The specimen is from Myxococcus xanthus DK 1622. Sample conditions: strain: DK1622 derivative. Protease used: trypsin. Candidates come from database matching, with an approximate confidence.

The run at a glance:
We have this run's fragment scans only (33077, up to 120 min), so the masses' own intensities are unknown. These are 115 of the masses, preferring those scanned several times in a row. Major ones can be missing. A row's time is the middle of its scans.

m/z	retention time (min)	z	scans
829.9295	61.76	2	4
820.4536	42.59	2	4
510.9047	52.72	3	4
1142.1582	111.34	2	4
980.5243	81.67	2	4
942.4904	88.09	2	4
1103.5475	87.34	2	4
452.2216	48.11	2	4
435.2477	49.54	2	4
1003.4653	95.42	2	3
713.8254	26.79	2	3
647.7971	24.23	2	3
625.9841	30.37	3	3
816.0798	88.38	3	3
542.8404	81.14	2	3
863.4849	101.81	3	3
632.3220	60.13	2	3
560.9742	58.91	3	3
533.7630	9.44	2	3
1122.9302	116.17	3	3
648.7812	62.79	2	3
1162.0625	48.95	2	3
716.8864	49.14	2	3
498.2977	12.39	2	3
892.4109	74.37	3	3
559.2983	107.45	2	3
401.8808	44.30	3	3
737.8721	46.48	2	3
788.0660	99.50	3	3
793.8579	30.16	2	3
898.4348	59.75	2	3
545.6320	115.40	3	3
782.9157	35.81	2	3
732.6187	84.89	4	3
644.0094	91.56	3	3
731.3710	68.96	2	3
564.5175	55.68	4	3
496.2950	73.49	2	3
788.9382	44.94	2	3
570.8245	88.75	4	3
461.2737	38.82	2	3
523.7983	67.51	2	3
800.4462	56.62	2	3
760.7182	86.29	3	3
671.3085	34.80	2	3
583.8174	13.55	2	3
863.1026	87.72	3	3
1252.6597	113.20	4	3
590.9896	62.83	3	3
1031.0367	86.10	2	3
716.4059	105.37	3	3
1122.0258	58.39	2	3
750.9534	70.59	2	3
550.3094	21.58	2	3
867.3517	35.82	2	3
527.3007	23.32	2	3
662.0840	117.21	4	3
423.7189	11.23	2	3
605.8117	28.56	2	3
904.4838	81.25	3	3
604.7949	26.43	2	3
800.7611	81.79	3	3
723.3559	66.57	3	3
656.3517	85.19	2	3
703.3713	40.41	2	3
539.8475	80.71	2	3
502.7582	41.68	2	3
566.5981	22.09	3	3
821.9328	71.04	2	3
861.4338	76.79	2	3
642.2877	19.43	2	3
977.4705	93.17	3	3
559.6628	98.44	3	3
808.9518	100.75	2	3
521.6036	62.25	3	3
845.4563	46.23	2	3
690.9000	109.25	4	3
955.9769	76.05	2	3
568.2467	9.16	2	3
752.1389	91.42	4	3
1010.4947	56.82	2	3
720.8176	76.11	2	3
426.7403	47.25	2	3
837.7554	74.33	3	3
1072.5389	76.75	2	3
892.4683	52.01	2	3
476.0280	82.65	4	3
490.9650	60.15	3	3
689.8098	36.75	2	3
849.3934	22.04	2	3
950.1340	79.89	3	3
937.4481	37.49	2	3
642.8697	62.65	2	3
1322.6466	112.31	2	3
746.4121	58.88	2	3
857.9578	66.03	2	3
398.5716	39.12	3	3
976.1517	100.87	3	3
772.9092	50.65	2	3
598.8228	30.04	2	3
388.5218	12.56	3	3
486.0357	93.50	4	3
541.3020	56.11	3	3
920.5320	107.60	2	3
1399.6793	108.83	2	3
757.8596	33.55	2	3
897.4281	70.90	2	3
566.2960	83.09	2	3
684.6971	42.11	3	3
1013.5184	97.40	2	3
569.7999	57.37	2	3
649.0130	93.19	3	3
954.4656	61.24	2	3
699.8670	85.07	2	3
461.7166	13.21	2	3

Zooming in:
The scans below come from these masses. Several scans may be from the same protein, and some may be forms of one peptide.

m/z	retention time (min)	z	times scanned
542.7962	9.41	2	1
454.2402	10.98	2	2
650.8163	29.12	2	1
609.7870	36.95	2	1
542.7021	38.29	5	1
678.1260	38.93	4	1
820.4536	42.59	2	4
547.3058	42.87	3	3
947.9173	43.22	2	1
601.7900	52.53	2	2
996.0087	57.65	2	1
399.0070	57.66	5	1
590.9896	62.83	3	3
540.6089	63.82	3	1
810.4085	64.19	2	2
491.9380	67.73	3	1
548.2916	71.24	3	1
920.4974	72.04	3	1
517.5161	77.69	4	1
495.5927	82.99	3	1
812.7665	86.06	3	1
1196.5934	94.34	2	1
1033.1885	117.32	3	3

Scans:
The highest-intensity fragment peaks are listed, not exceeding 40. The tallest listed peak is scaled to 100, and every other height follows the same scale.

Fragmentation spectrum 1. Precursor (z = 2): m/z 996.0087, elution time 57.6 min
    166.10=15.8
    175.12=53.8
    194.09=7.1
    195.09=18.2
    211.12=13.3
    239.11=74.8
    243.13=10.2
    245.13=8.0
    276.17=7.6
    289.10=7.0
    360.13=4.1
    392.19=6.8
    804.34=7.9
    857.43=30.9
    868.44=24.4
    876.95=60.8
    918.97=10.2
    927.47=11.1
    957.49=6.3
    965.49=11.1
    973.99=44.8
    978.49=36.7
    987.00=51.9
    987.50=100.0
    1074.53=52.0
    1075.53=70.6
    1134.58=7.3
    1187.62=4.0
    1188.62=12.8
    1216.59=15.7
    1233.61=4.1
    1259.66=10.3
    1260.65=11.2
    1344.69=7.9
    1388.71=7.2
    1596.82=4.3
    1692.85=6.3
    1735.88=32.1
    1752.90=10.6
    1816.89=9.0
ID: HTPFFKGYRPQFYFR
Match probability: 90%
Protein: Elongation factor Tu 2 (tuf2, Q1D776) (or a close relative)
Identified fragments:
175.12	y1
211.12	a2
239.11	b2
245.13	internal PF
276.17	internal FK
392.19	internal PFF
857.43	y6
868.44	y13-NH3(2+)
876.95	y13(2+)
918.97	y14-NH3(2+)
927.47	y14(2+)
978.49	b8
987.00	precursor-H2O(2+)
987.50	precursor-NH3(2+)
1134.58	b9
1216.59	y9-NH3
1233.61	y9
1344.69	y10-NH3
1735.88	y13-NH3
1752.90	y13
1816.89	b14

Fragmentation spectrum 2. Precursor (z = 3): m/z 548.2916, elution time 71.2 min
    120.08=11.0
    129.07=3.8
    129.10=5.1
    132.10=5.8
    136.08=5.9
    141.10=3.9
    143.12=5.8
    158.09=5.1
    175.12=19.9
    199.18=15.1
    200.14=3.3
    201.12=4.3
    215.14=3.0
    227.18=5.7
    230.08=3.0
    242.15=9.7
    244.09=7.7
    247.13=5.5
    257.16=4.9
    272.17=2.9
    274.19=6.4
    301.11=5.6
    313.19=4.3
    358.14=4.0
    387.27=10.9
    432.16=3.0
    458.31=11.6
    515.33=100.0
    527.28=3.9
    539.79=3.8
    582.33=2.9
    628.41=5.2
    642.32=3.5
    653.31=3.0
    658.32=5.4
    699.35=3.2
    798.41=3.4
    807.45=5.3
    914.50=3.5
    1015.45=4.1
ID: LLDQGMAGDNIGALVR
Match probability: 99%
Protein: Elongation factor Tu 2 (tuf2, Q1D776) (or a close relative)
Identified fragments:
129.07	internal AG
158.09	y1-NH3
175.12	y1
199.18	a2
227.18	b2
230.08	internal DN
242.15	internal IGA
244.09	internal DQ
257.16	y2-NH3
274.19	y2
301.11	internal DQG
358.14	internal AGDN
387.27	y3
432.16	internal DQGM
458.31	y4
515.33	y5
527.28	b5
628.41	y6
658.32	b6
914.50	y9
1015.45	b10

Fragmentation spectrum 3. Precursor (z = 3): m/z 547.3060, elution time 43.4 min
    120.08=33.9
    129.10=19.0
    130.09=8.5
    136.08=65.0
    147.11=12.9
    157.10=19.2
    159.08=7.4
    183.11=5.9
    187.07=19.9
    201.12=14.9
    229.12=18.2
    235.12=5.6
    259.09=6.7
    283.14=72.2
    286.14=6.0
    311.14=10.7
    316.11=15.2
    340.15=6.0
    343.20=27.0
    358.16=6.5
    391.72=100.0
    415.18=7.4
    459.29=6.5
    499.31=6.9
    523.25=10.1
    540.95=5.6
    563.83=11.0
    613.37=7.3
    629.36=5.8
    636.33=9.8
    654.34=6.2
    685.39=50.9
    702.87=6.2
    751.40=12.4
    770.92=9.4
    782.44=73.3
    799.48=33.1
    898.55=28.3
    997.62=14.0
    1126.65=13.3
ID: VGEEVEVVGLRPTQK
Match probability: 99%
Protein: Elongation factor Tu 2 (tuf2, Q1D776) (or a close relative)
Identified fragments:
129.10	a2
130.09	y1-NH3
147.11	y1
157.10	b2
159.08	internal GE-CO
187.07	internal GE
201.12	internal EV-CO
229.12	internal EV
259.09	internal EE
286.14	b3
316.11	internal GEE
340.15	internal EEV-H2O
358.16	internal EEV
415.18	b4
499.31	y9(2+)
563.83	y10(2+)
613.37	y11(2+)
770.92	y14(2+)
799.48	y7
898.55	y8
997.62	y9
1126.65	y10

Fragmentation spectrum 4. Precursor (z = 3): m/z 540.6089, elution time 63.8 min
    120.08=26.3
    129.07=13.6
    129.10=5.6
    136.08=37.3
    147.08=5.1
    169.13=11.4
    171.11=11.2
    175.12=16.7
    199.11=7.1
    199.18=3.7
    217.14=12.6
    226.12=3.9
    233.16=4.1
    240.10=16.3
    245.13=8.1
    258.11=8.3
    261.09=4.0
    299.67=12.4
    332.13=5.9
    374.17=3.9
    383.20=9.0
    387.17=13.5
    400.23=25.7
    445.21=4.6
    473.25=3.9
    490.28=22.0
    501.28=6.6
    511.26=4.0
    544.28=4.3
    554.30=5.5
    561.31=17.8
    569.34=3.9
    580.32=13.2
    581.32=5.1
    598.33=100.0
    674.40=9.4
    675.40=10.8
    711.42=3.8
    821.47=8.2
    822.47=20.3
ID: LMEAVDSYIPTPQR
Match probability: 99%
Protein: Elongation factor Tu 2 (tuf2, Q1D776) (or a close relative)
Identified fragments:
136.08	Imm-Y
171.11	internal AV
175.12	y1
199.11	internal PT
217.14	a2
226.12	internal PQ
245.13	b2
261.09	internal ME
299.67	y5(2+)
332.13	internal MEA
374.17	b3
383.20	y3-NH3
400.23	y3
445.21	b4
501.28	y4
544.28	b5
580.32	y5-H2O
598.33	y5
711.42	y6
Probable co-eluting peptide: EQFLAPFAR/2 at m/z 539.79, with b2 258.11, y4 490.28, y5 561.31, y6 674.40, y7 821.47

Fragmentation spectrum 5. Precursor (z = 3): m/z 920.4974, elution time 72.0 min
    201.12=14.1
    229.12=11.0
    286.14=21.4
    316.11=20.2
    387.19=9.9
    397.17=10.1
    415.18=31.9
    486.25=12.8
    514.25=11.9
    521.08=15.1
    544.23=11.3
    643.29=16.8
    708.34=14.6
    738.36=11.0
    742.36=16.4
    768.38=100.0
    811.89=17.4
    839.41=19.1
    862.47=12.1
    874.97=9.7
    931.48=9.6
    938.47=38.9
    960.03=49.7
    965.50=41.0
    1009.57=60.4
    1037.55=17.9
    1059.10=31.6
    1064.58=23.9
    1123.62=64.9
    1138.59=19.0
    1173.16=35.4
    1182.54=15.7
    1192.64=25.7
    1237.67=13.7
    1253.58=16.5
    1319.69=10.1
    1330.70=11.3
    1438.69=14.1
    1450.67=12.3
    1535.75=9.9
Relative to scan 3, this peptide measures about 1119.57 Da heavier. The peaks in common include that scan's b3 and b4. Moved by the same mass, divided by the ion's charge: scan 3's y9(2+) to 1059.10 (y19(2+) here), y10(2+) to 1123.62 (y20(2+) here), y11(2+) to 1173.16 (y21(2+) here), y14(2+) to 1330.70 (y24(2+) here).
ID: VGEEVEVVGLRPTQKTVVTGVEMFR
Match probability: 99%
Protein: Elongation factor Tu 2 (tuf2, Q1D776) (or a close relative)
Identified fragments:
201.12	internal TV
229.12	internal EV
286.14	b3
316.11	internal GEE
387.19	a4
397.17	b4-H2O
415.18	b4
486.25	a5
514.25	b5
643.29	b6
738.36	y6
742.36	b7
839.41	y7
874.97	y15(2+)
938.47	y8
960.03	y17(2+)
1009.57	y18(2+)
1037.55	y9
1059.10	y19(2+)
1123.62	y20(2+)
1138.59	y10
1173.16	y21(2+)
1237.67	y22(2+)
1330.70	y24(2+)

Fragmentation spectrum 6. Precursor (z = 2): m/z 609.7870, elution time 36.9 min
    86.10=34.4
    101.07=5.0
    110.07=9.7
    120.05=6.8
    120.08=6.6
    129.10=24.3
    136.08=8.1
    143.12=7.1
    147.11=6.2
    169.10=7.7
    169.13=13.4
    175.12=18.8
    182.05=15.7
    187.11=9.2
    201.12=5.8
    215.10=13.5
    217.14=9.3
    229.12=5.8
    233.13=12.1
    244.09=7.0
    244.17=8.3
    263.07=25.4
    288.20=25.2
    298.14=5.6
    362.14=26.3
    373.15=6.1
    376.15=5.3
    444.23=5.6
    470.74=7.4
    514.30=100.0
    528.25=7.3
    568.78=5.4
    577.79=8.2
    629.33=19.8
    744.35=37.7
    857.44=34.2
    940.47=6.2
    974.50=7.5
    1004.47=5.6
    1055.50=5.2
ID: VDM(ox)LDDPELR
Match probability: 99%
Protein: Elongation factor Tu 2 (tuf2, Q1D776) (or a close relative)
Identified fragments:
86.10	Imm-L/I
175.12	y1
187.11	a2
201.12	internal LD-CO
215.10	b2
229.12	internal LD
263.07	internal DM(ox)
288.20	y2
298.14	b3-CH4SO
362.14	b3
376.15	internal DM(ox)L
514.30	y4
577.79	precursor-CH4SO(2+)
629.33	y5
744.35	y6
857.44	y7
940.47	y8-CH4SO
1004.47	y8
1055.50	y9-CH4SO

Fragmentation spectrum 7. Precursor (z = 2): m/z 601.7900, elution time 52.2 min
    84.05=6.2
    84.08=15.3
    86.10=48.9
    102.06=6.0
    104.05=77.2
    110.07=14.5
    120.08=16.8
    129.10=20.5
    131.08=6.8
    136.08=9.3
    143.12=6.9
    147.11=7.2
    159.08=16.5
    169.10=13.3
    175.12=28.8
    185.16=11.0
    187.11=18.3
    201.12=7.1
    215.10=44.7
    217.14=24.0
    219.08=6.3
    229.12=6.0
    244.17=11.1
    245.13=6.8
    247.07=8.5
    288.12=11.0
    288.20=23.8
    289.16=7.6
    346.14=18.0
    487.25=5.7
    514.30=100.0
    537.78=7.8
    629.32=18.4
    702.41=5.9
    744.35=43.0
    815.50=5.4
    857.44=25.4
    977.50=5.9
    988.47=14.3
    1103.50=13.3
Relative to scan 6, the neutral mass is about 15.99 Da lighter. Recurring here: that scan's b2, y1, y2, y4, y5, y6 and y7. Moved by the same mass: scan 6's b3 to 346.14, y8 to 988.47.
ID: VDMLDDPELR
Match probability: 99%
Protein: Elongation factor Tu 2 (tuf2, Q1D776) (or a close relative)
Identified fragments:
84.05	Imm-E-H2O
86.10	Imm-L/I
102.06	Imm-E
104.05	Imm-M
175.12	y1
187.11	a2
201.12	internal LD-CO
215.10	b2
217.14	internal ML-CO
219.08	internal DM-CO
229.12	internal LD
245.13	internal ML
247.07	internal DM
288.20	y2
346.14	b3
514.30	y4
629.32	y5
744.35	y6
857.44	y7
988.47	y8
1103.50	y9

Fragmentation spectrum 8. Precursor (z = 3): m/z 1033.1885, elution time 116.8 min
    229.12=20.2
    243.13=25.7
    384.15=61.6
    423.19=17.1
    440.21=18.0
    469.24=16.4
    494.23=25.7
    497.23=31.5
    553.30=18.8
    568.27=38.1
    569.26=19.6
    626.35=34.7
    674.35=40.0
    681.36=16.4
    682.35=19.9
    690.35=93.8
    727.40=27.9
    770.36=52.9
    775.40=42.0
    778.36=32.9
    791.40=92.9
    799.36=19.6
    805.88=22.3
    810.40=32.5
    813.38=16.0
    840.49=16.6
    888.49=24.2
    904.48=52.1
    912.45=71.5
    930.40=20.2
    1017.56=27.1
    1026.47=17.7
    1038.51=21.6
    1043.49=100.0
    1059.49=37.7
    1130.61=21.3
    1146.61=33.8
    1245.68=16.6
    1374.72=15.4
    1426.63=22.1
ID: LPENVEMVMPGDNIAIEVELITPVAM(ox)EK
Match probability: 98%
Protein: Elongation factor Tu 2 (tuf2, Q1D776) (or a close relative)
Identified fragments:
229.12	internal VE
243.13	internal IE
384.15	internal PGDN
423.19	y3
440.21	internal PENV
494.23	y4
497.23	internal PGDNI
553.30	b5
568.27	internal PGDNIA
626.35	y6-CH4SO
690.35	y6
727.40	y7-CH4SO
791.40	y7
813.38	b7
840.49	y8-CH4SO
904.48	y8
912.45	b8
1017.56	y9
1026.47	b9-NH3
1043.49	b9
1146.61	y10
1245.68	y11
1374.72	y12
1426.63	b13

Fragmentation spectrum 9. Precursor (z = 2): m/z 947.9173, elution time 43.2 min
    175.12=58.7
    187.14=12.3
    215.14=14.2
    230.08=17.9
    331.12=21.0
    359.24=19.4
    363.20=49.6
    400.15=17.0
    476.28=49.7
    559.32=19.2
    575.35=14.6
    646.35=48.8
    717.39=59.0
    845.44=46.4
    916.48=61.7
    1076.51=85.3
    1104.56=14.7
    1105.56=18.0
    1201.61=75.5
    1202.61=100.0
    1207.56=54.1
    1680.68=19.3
ID: LTGGDDEMC(cam)AQASAEALR
Match probability: 99%
Protein: FrgA protein (frgA, Q1DD83)
Identified fragments:
175.12	y1
187.14	a2
215.14	b2
230.08	internal GGD
331.12	internal TGGD
359.24	y3
559.32	y5
646.35	y6
717.39	y7
845.44	y8
916.48	y9
1076.51	y10
1207.56	y11
1680.68	y16

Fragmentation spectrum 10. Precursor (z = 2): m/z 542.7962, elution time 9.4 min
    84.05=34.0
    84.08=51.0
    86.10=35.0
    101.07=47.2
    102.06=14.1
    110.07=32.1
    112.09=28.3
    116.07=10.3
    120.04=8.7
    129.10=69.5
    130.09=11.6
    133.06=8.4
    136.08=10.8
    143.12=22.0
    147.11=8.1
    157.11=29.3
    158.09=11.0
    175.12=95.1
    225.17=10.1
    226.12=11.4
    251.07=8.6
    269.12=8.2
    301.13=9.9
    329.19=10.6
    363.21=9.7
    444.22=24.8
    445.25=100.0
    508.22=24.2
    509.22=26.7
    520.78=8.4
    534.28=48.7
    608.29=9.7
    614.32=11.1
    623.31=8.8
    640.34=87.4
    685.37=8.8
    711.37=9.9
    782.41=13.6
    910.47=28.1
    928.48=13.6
ID: RLTGPDAAQR
Match probability: 99%
Protein: FrgA protein (frgA, Q1DD83)
Identified fragments:
84.05	Imm-Q-NH3
86.10	Imm-L/I
101.07	Imm-Q
112.09	Imm-R-NH3
157.11	y1-H2O
158.09	y1-NH3
175.12	y1
445.25	y4
534.28	precursor-NH3(2+)
623.31	b6-NH3
640.34	b6
711.37	b7
782.41	b8
910.47	b9
928.48	y9

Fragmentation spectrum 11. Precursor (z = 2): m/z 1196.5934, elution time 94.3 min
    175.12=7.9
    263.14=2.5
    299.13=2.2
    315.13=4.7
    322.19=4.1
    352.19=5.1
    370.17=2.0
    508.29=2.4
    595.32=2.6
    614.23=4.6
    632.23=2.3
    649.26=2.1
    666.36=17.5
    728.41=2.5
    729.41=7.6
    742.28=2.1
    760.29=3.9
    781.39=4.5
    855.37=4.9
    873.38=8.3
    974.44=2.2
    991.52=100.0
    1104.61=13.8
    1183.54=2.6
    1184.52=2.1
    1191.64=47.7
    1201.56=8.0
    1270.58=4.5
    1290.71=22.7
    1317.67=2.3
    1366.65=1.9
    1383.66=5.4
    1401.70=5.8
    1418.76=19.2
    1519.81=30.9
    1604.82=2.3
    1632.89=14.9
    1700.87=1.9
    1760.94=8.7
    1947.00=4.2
ID: GEGMAGEQLTQVSIPLDASSVFR
Match probability: 98%
Protein: FrgA protein (frgA, Q1DD83)
Identified fragments:
175.12	y1
315.13	internal GEQ
322.19	y2
508.29	y4
595.32	y5
614.23	b7-H2O
632.23	b7
666.36	y6
742.28	b8-H2O
760.29	b8
781.39	y7
855.37	b9-H2O
873.38	b9
974.44	b10
991.52	y9
1104.61	y10
1183.54	b12-H2O
1184.52	b12-NH3
1191.64	y11
1201.56	b12
1270.58	b13-H2O
1290.71	y12
1383.66	b14-H2O
1418.76	y13
1519.81	y14
1632.89	y15
1760.94	y16
1947.00	y18

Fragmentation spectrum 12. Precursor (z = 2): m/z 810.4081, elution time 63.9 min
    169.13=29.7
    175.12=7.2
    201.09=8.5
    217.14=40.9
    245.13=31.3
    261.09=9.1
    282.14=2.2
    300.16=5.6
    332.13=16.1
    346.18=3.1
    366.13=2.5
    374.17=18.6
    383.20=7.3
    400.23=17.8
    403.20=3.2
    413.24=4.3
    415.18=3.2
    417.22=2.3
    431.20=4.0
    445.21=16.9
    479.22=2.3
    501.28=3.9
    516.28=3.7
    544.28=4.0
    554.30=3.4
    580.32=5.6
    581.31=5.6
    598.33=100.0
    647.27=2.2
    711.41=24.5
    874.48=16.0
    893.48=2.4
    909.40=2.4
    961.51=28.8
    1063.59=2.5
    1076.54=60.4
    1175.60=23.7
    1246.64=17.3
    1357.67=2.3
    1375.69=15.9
The same neutral mass as scan 4, in a different charge state and at about the same time. Recurring here: that scan's b3, b4, b5, y1, y3, y4, y5 and y6.
ID: LMEAVDSYIPTPQR
Match probability: 99%
Protein: Elongation factor Tu 2 (tuf2, Q1D776) (or a close relative)
Identified fragments:
175.12	y1
201.09	internal EA
217.14	a2
245.13	b2
261.09	internal ME
282.14	internal EAV-H2O
300.16	internal EAV
332.13	internal MEA
346.18	a3
366.13	internal DSY
374.17	b3
383.20	y3-NH3
400.23	y3
415.18	internal EAVD
417.22	a4
431.20	internal MEAV
445.21	b4
479.22	internal DSYI
501.28	y4
516.28	a5
544.28	b5
580.32	y5-H2O
581.31	y5-NH3
598.33	y5
711.41	y6
874.48	y7
909.40	b8
961.51	y8
1076.54	y9
1175.60	y10
1246.64	y11
1357.67	y12-H2O
1375.69	y12

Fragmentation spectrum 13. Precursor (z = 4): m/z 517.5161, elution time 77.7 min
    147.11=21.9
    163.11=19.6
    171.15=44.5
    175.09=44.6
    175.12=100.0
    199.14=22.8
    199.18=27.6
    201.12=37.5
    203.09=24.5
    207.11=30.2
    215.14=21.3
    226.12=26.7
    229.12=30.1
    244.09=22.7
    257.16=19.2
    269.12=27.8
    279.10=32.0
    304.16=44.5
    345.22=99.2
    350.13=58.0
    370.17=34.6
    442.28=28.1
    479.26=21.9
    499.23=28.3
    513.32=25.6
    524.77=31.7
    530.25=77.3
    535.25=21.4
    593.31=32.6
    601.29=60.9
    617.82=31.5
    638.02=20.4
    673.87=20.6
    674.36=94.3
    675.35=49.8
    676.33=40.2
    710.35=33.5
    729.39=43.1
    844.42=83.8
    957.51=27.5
ID: TGGATFLAYDLIDKAPEER
Match probability: 99%
Protein: Elongation factor Tu 2 (tuf2, Q1D776) (or a close relative)
Identified fragments:
175.12	y1
269.12	b4-H2O
304.16	y2
350.13	internal AYD
370.17	b5-H2O
479.26	y8(2+)
530.25	y4
535.25	b6
593.31	y10(2+)
601.29	y5
710.35	y12(2+)
729.39	y6
844.42	y7
957.51	y8

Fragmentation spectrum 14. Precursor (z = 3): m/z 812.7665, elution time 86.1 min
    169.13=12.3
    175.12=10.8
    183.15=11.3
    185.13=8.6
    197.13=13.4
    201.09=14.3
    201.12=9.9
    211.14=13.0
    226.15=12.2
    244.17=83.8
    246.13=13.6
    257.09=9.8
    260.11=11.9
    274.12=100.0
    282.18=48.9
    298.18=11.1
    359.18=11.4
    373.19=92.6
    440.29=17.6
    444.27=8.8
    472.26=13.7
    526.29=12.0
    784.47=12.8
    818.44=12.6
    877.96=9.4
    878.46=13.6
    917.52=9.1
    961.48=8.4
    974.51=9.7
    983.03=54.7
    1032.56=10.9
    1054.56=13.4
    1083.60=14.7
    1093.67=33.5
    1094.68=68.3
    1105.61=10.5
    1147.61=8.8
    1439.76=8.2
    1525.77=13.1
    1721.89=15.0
ID: LC(cam)VVPLSLDGNTLHVASGYPVPK
Match probability: 90%
Protein: FrgA protein (frgA, Q1DD83)
Identified fragments:
169.13	internal VP-CO
183.15	internal PL-CO
197.13	internal VP
201.12	internal LS
211.14	internal PL
226.15	y2-H2O
244.17	y2
246.13	a2
260.11	internal C(cam)V
274.12	b2
298.18	internal PLS
359.18	internal C(cam)VV
373.19	b3
440.29	y4
444.27	a4
472.26	b4
526.29	internal PLSLD
818.44	y8
877.96	y17(2+)
878.46	y17(2+) iso1
974.51	y19-NH3(2+)
983.03	y19(2+)
1032.56	y20(2+)
1054.56	b10
1439.76	y14

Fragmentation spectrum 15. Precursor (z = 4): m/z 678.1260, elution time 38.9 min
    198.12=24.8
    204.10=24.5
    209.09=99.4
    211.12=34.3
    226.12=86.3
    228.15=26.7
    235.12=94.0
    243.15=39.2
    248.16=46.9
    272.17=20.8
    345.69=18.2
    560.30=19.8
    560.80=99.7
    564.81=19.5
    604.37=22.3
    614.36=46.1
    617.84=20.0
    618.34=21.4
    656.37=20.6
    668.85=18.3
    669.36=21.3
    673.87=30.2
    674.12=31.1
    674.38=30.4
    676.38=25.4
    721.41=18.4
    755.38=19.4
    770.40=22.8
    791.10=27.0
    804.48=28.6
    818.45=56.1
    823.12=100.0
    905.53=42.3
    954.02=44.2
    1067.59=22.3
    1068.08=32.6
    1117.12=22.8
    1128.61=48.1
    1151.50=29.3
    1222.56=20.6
ID: NKPHVNIGTIGHVDHGKTSLTAAITK
Match probability: 90%
Protein: Elongation factor Tu 2 (tuf2, Q1D776) (or a close relative)
Identified fragments:
226.12	b2-NH3
235.12	internal PH
243.15	b2
248.16	y2
345.69	b6(2+)
604.37	y6
614.36	y12(2+)
673.87	precursor-NH3(4+)
674.12	precursor-NH3(4+) iso1
674.38	precursor-NH3(4+) iso2
721.41	y14(2+)
804.48	y8
818.45	y16(2+)
823.12	y24(3+)
905.53	y9
954.02	y19(2+)
1067.59	y21(2+)
1068.08	y21(2+) iso1
1117.12	y22(2+)

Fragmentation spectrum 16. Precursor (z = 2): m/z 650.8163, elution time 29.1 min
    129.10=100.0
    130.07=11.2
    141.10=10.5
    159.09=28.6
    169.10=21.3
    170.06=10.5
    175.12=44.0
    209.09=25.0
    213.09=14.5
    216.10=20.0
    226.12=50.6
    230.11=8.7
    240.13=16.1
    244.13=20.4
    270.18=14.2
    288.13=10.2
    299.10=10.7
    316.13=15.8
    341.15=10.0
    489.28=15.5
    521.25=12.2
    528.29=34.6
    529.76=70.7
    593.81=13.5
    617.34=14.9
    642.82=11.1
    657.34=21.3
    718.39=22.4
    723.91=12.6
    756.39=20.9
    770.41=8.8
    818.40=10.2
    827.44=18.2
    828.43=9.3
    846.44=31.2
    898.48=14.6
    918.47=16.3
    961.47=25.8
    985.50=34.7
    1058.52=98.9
ID: WESAAVEPANAR
Match probability: 99%
Protein: FrgA protein (frgA, Q1DD83)
Identified fragments:
159.09	Imm-W
175.12	y1
230.11	internal SAA
288.13	a2
316.13	b2
528.29	y5
657.34	y6
756.39	y7
827.44	y8
898.48	y9
985.50	y10

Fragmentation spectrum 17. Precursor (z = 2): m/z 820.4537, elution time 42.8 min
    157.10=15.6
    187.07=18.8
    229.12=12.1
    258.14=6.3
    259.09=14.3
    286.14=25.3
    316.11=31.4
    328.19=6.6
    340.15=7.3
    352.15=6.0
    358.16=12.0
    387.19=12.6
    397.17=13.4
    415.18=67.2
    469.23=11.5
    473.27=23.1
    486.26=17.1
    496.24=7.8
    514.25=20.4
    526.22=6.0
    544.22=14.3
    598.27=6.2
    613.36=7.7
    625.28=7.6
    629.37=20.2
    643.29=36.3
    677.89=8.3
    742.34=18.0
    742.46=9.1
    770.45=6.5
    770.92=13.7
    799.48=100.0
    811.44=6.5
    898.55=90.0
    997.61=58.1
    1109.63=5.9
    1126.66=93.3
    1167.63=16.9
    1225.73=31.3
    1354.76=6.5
The same neutral mass as scan 3, at another charge. The peaks in common include scan 3's b3, b4, y7, y8, y9, y10, y11(2+) and y14(2+).
ID: VGEEVEVVGLRPTQK
Match probability: 99%
Protein: Elongation factor Tu 2 (tuf2, Q1D776) (or a close relative)
Identified fragments:
157.10	b2
187.07	internal GE
229.12	internal EV
258.14	a3
259.09	internal EE
286.14	b3
316.11	internal GEE
328.19	internal VEV
340.15	internal EEV-H2O
358.16	internal EEV
387.19	a4
397.17	b4-H2O
415.18	b4
473.27	y4
486.26	a5
496.24	b5-H2O
514.25	b5
613.36	y11(2+)
625.28	b6-H2O
629.37	y5
643.29	b6
677.89	y12(2+)
742.46	y6
770.92	y14(2+)
799.48	y7
811.44	precursor-H2O(2+)
898.55	y8
997.61	y9
1109.63	y10-NH3
1126.66	y10
1167.63	b11
1225.73	y11
1354.76	y12

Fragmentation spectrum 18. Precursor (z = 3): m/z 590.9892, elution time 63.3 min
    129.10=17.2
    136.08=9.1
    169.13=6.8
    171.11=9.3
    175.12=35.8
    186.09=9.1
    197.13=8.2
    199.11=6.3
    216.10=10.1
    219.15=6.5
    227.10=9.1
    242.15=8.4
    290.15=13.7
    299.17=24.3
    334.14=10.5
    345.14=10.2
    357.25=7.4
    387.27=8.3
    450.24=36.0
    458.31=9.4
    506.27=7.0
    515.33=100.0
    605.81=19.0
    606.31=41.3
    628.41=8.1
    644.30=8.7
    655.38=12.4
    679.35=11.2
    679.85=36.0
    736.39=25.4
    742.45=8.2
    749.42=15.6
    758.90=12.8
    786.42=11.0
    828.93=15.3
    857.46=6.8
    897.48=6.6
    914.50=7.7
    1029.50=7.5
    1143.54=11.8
Relative to scan 2, this peptide measures about 128.09 Da heavier. The peaks in common include that scan's y1, y3, y4, y5, y6 and y9. Moved by the same mass: that scan's b5 to 655.38 (b6 here), b6 to 786.42 (b7 here), b10 to 1143.54 (b11 here).
ID: KLLDQGMAGDNIGALVR
Match probability: 99%
Protein: Elongation factor Tu 2 (tuf2, Q1D776) (or a close relative)
Identified fragments:
169.13	b3-H2O(2+)
175.12	y1
242.15	internal IGA
387.27	y3
458.31	y4
515.33	y5
628.41	y6
655.38	b6
742.45	y7
786.42	b7
857.46	b8
897.48	y9-NH3
914.50	y9
1029.50	b10
1143.54	b11

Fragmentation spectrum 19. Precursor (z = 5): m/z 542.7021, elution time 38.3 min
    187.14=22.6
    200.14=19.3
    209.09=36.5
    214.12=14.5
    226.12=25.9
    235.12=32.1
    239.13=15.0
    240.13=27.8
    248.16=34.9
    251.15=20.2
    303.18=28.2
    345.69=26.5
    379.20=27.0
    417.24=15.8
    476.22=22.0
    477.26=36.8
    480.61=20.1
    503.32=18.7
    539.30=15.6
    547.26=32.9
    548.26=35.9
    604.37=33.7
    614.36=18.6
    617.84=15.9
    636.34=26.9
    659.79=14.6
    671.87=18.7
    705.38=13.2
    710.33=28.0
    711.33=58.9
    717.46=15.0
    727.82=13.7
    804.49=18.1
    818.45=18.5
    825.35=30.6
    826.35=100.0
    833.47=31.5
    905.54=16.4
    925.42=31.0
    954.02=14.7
Same neutral mass as scan 15, at another charge. The peaks in common include that scan's b6(2+), y2, y6, y8, y9, y12(2+), y16(2+) and y19(2+).
ID: NKPHVNIGTIGHVDHGKTSLTAAITK
Match probability: 90%
Protein: Elongation factor Tu 2 (tuf2, Q1D776) (or a close relative)
Identified fragments:
226.12	b2-NH3
239.13	b4(2+)
248.16	y2
345.69	b6(2+)
477.26	b4
503.32	y5
539.30	precursor-NH3(5+)
604.37	y6
614.36	y12(2+)
636.34	y19(3+)
671.87	y13(2+)
717.46	y7
804.49	y8
818.45	y16(2+)
905.54	y9
954.02	y19(2+)

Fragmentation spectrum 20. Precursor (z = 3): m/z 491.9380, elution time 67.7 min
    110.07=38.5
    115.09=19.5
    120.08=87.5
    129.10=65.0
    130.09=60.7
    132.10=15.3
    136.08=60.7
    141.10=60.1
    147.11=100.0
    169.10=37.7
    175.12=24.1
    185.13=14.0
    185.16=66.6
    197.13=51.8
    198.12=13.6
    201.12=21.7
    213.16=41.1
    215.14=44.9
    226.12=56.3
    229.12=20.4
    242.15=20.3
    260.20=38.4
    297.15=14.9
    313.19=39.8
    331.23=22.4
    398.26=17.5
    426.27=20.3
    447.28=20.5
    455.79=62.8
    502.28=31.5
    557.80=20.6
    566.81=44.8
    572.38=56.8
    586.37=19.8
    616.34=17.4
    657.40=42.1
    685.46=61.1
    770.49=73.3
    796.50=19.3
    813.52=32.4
ID: ELVEMEVRDLLK
Match probability: 90%
Protein: Elongation factor Tu 2 (tuf2, Q1D776) (or a close relative)
Identified fragments:
129.10	y1-H2O
130.09	y1-NH3
147.11	y1
215.14	a2
260.20	y2
502.28	y8(2+)
557.80	y9-H2O(2+)
566.81	y9(2+)
616.34	y10(2+)

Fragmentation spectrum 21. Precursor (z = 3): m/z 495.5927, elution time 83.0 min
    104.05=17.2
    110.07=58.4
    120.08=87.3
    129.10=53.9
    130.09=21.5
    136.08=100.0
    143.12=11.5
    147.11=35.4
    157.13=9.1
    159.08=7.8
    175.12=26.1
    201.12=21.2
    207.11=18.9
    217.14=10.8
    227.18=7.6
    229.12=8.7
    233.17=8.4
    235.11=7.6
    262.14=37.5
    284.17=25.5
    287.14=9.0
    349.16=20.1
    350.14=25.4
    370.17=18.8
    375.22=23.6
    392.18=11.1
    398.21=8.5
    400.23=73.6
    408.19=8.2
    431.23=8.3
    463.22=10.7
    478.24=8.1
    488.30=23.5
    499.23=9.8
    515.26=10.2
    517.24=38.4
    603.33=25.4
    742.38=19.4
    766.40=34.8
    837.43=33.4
Relative to scan 13, the neutral mass is about 582.28 Da lighter. Moved by the same mass: scan 13's y6 to 147.11 (y1 here), y7 to 262.14 (y2 here), y8 to 375.22 (y3 here).
ID: TGGATFLAYDLIDK
Match probability: 99%
Protein: Elongation factor Tu 2 (tuf2, Q1D776) (or a close relative)
Identified fragments:
120.08	Imm-F
129.10	y1-H2O
130.09	y1-NH3
136.08	Imm-Y
147.11	y1
159.08	b2
201.12	internal DL-CO
207.11	internal AY-CO
227.18	internal LI
229.12	internal DL
235.11	internal AY
262.14	y2
287.14	b4
350.14	internal AYD
370.17	b5-H2O
375.22	y3
392.18	internal YDL
463.22	internal LAYD
488.30	y4
517.24	b6-H2O
603.33	y5
766.40	y6

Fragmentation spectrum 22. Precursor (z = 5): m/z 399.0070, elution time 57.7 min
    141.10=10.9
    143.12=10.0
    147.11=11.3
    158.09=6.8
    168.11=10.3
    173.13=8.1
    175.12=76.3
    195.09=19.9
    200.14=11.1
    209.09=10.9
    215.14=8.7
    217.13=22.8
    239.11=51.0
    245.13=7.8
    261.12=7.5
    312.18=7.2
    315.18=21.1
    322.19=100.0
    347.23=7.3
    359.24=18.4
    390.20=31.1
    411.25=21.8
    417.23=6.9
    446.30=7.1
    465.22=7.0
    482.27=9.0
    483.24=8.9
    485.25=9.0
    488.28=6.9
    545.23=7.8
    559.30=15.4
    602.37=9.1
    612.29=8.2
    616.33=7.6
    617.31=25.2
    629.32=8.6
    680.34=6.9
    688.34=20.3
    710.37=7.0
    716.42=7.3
ID: HTPFFKGYRPQFYFR
Match probability: 99%
Protein: Elongation factor Tu 2 (tuf2, Q1D776) (or a close relative)
Identified fragments:
158.09	y1-NH3
175.12	y1
217.13	internal PF-CO
239.11	b2
245.13	internal PF
322.19	y2
417.23	internal YRP
465.22	b4-H2O
483.24	b4
485.25	y3
612.29	b5-H2O
616.33	b10(2+)
617.31	y9(2+)

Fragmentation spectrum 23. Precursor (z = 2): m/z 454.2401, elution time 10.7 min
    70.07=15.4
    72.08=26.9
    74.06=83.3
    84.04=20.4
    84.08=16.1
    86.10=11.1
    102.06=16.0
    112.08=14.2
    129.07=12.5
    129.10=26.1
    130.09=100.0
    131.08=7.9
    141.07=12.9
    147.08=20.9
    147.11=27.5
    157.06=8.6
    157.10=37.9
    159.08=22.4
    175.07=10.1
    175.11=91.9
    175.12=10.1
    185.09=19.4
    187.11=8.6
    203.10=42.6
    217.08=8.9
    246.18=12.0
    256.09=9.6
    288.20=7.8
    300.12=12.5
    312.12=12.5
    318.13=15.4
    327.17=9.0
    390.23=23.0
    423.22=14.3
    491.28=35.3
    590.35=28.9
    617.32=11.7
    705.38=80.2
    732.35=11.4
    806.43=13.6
ID: TTDVTGSVK
Match probability: 99%
Protein: Elongation factor Tu 2 (tuf2, Q1D776) (or a close relative)
Identified fragments:
72.08	Imm-V
74.06	a1
84.08	Imm-K-NH3
129.10	y1-H2O
130.09	y1-NH3
131.08	internal TG-CO
141.07	internal TG-H2O
147.11	y1
159.08	internal TG
175.11	a2
185.09	b2-H2O
187.11	y4-NH3(2+)
203.10	b2
217.08	internal TD
246.18	y2
300.12	b3-H2O
318.13	b3
390.23	y4
491.28	y5
590.35	y6
705.38	y7
806.43	y8

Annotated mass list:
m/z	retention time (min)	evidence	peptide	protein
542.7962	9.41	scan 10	RLTGPDAAQR	frgA
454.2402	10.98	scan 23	TTDVTGSVK	tuf2 (or a close relative)
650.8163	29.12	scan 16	WESAAVEPANAR	frgA
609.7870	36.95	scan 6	VDM(ox)LDDPELR	tuf2 (or a close relative)
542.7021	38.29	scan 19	NKPHVNIGTIGHVDHGKTSLTAAITK	tuf2 (or a close relative)
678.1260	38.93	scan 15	NKPHVNIGTIGHVDHGKTSLTAAITK	tuf2 (or a close relative)
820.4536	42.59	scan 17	VGEEVEVVGLRPTQK	tuf2 (or a close relative)
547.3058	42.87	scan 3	VGEEVEVVGLRPTQK	tuf2 (or a close relative)
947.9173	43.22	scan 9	LTGGDDEMC(cam)AQASAEALR	frgA
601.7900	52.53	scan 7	VDMLDDPELR	tuf2 (or a close relative)
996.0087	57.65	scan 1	HTPFFKGYRPQFYFR	tuf2 (or a close relative)
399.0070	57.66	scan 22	HTPFFKGYRPQFYFR	tuf2 (or a close relative)
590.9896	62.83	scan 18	KLLDQGMAGDNIGALVR	tuf2 (or a close relative)
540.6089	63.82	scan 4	LMEAVDSYIPTPQR	tuf2 (or a close relative)
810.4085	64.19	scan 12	LMEAVDSYIPTPQR	tuf2 (or a close relative)
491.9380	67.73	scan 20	ELVEMEVRDLLK	tuf2 (or a close relative)
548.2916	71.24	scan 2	LLDQGMAGDNIGALVR	tuf2 (or a close relative)
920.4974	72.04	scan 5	VGEEVEVVGLRPTQKTVVTGVEMFR	tuf2 (or a close relative)
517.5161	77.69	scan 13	TGGATFLAYDLIDKAPEER	tuf2 (or a close relative)
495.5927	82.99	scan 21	TGGATFLAYDLIDK	tuf2 (or a close relative)
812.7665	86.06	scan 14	LC(cam)VVPLSLDGNTLHVASGYPVPK	frgA
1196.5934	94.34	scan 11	GEGMAGEQLTQVSIPLDASSVFR	frgA
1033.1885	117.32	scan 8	LPENVEMVMPGDNIAIEVELITPVAM(ox)EK	tuf2 (or a close relative)

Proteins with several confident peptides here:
- Scans 1, 2, 3, 4, 5, 6, 7, 8, 12, 13, 15, 17, 18, 19, 20, 21, 22 and 23: 13 peptides of Elongation factor Tu 2 (tuf2, Q1D776). These scans cover residues 9-34, 39-57, 138-159, 194-207, 241-282 and 322-373 of its 396 residues. Each could also come from a close relative.
- Scans 9, 10, 11, 14 and 16: 5 peptides of FrgA protein (frgA, Q1DD83). These scans cover residues 85-107, 481-503, 665-674, 834-851 and 926-937 of its 942 residues.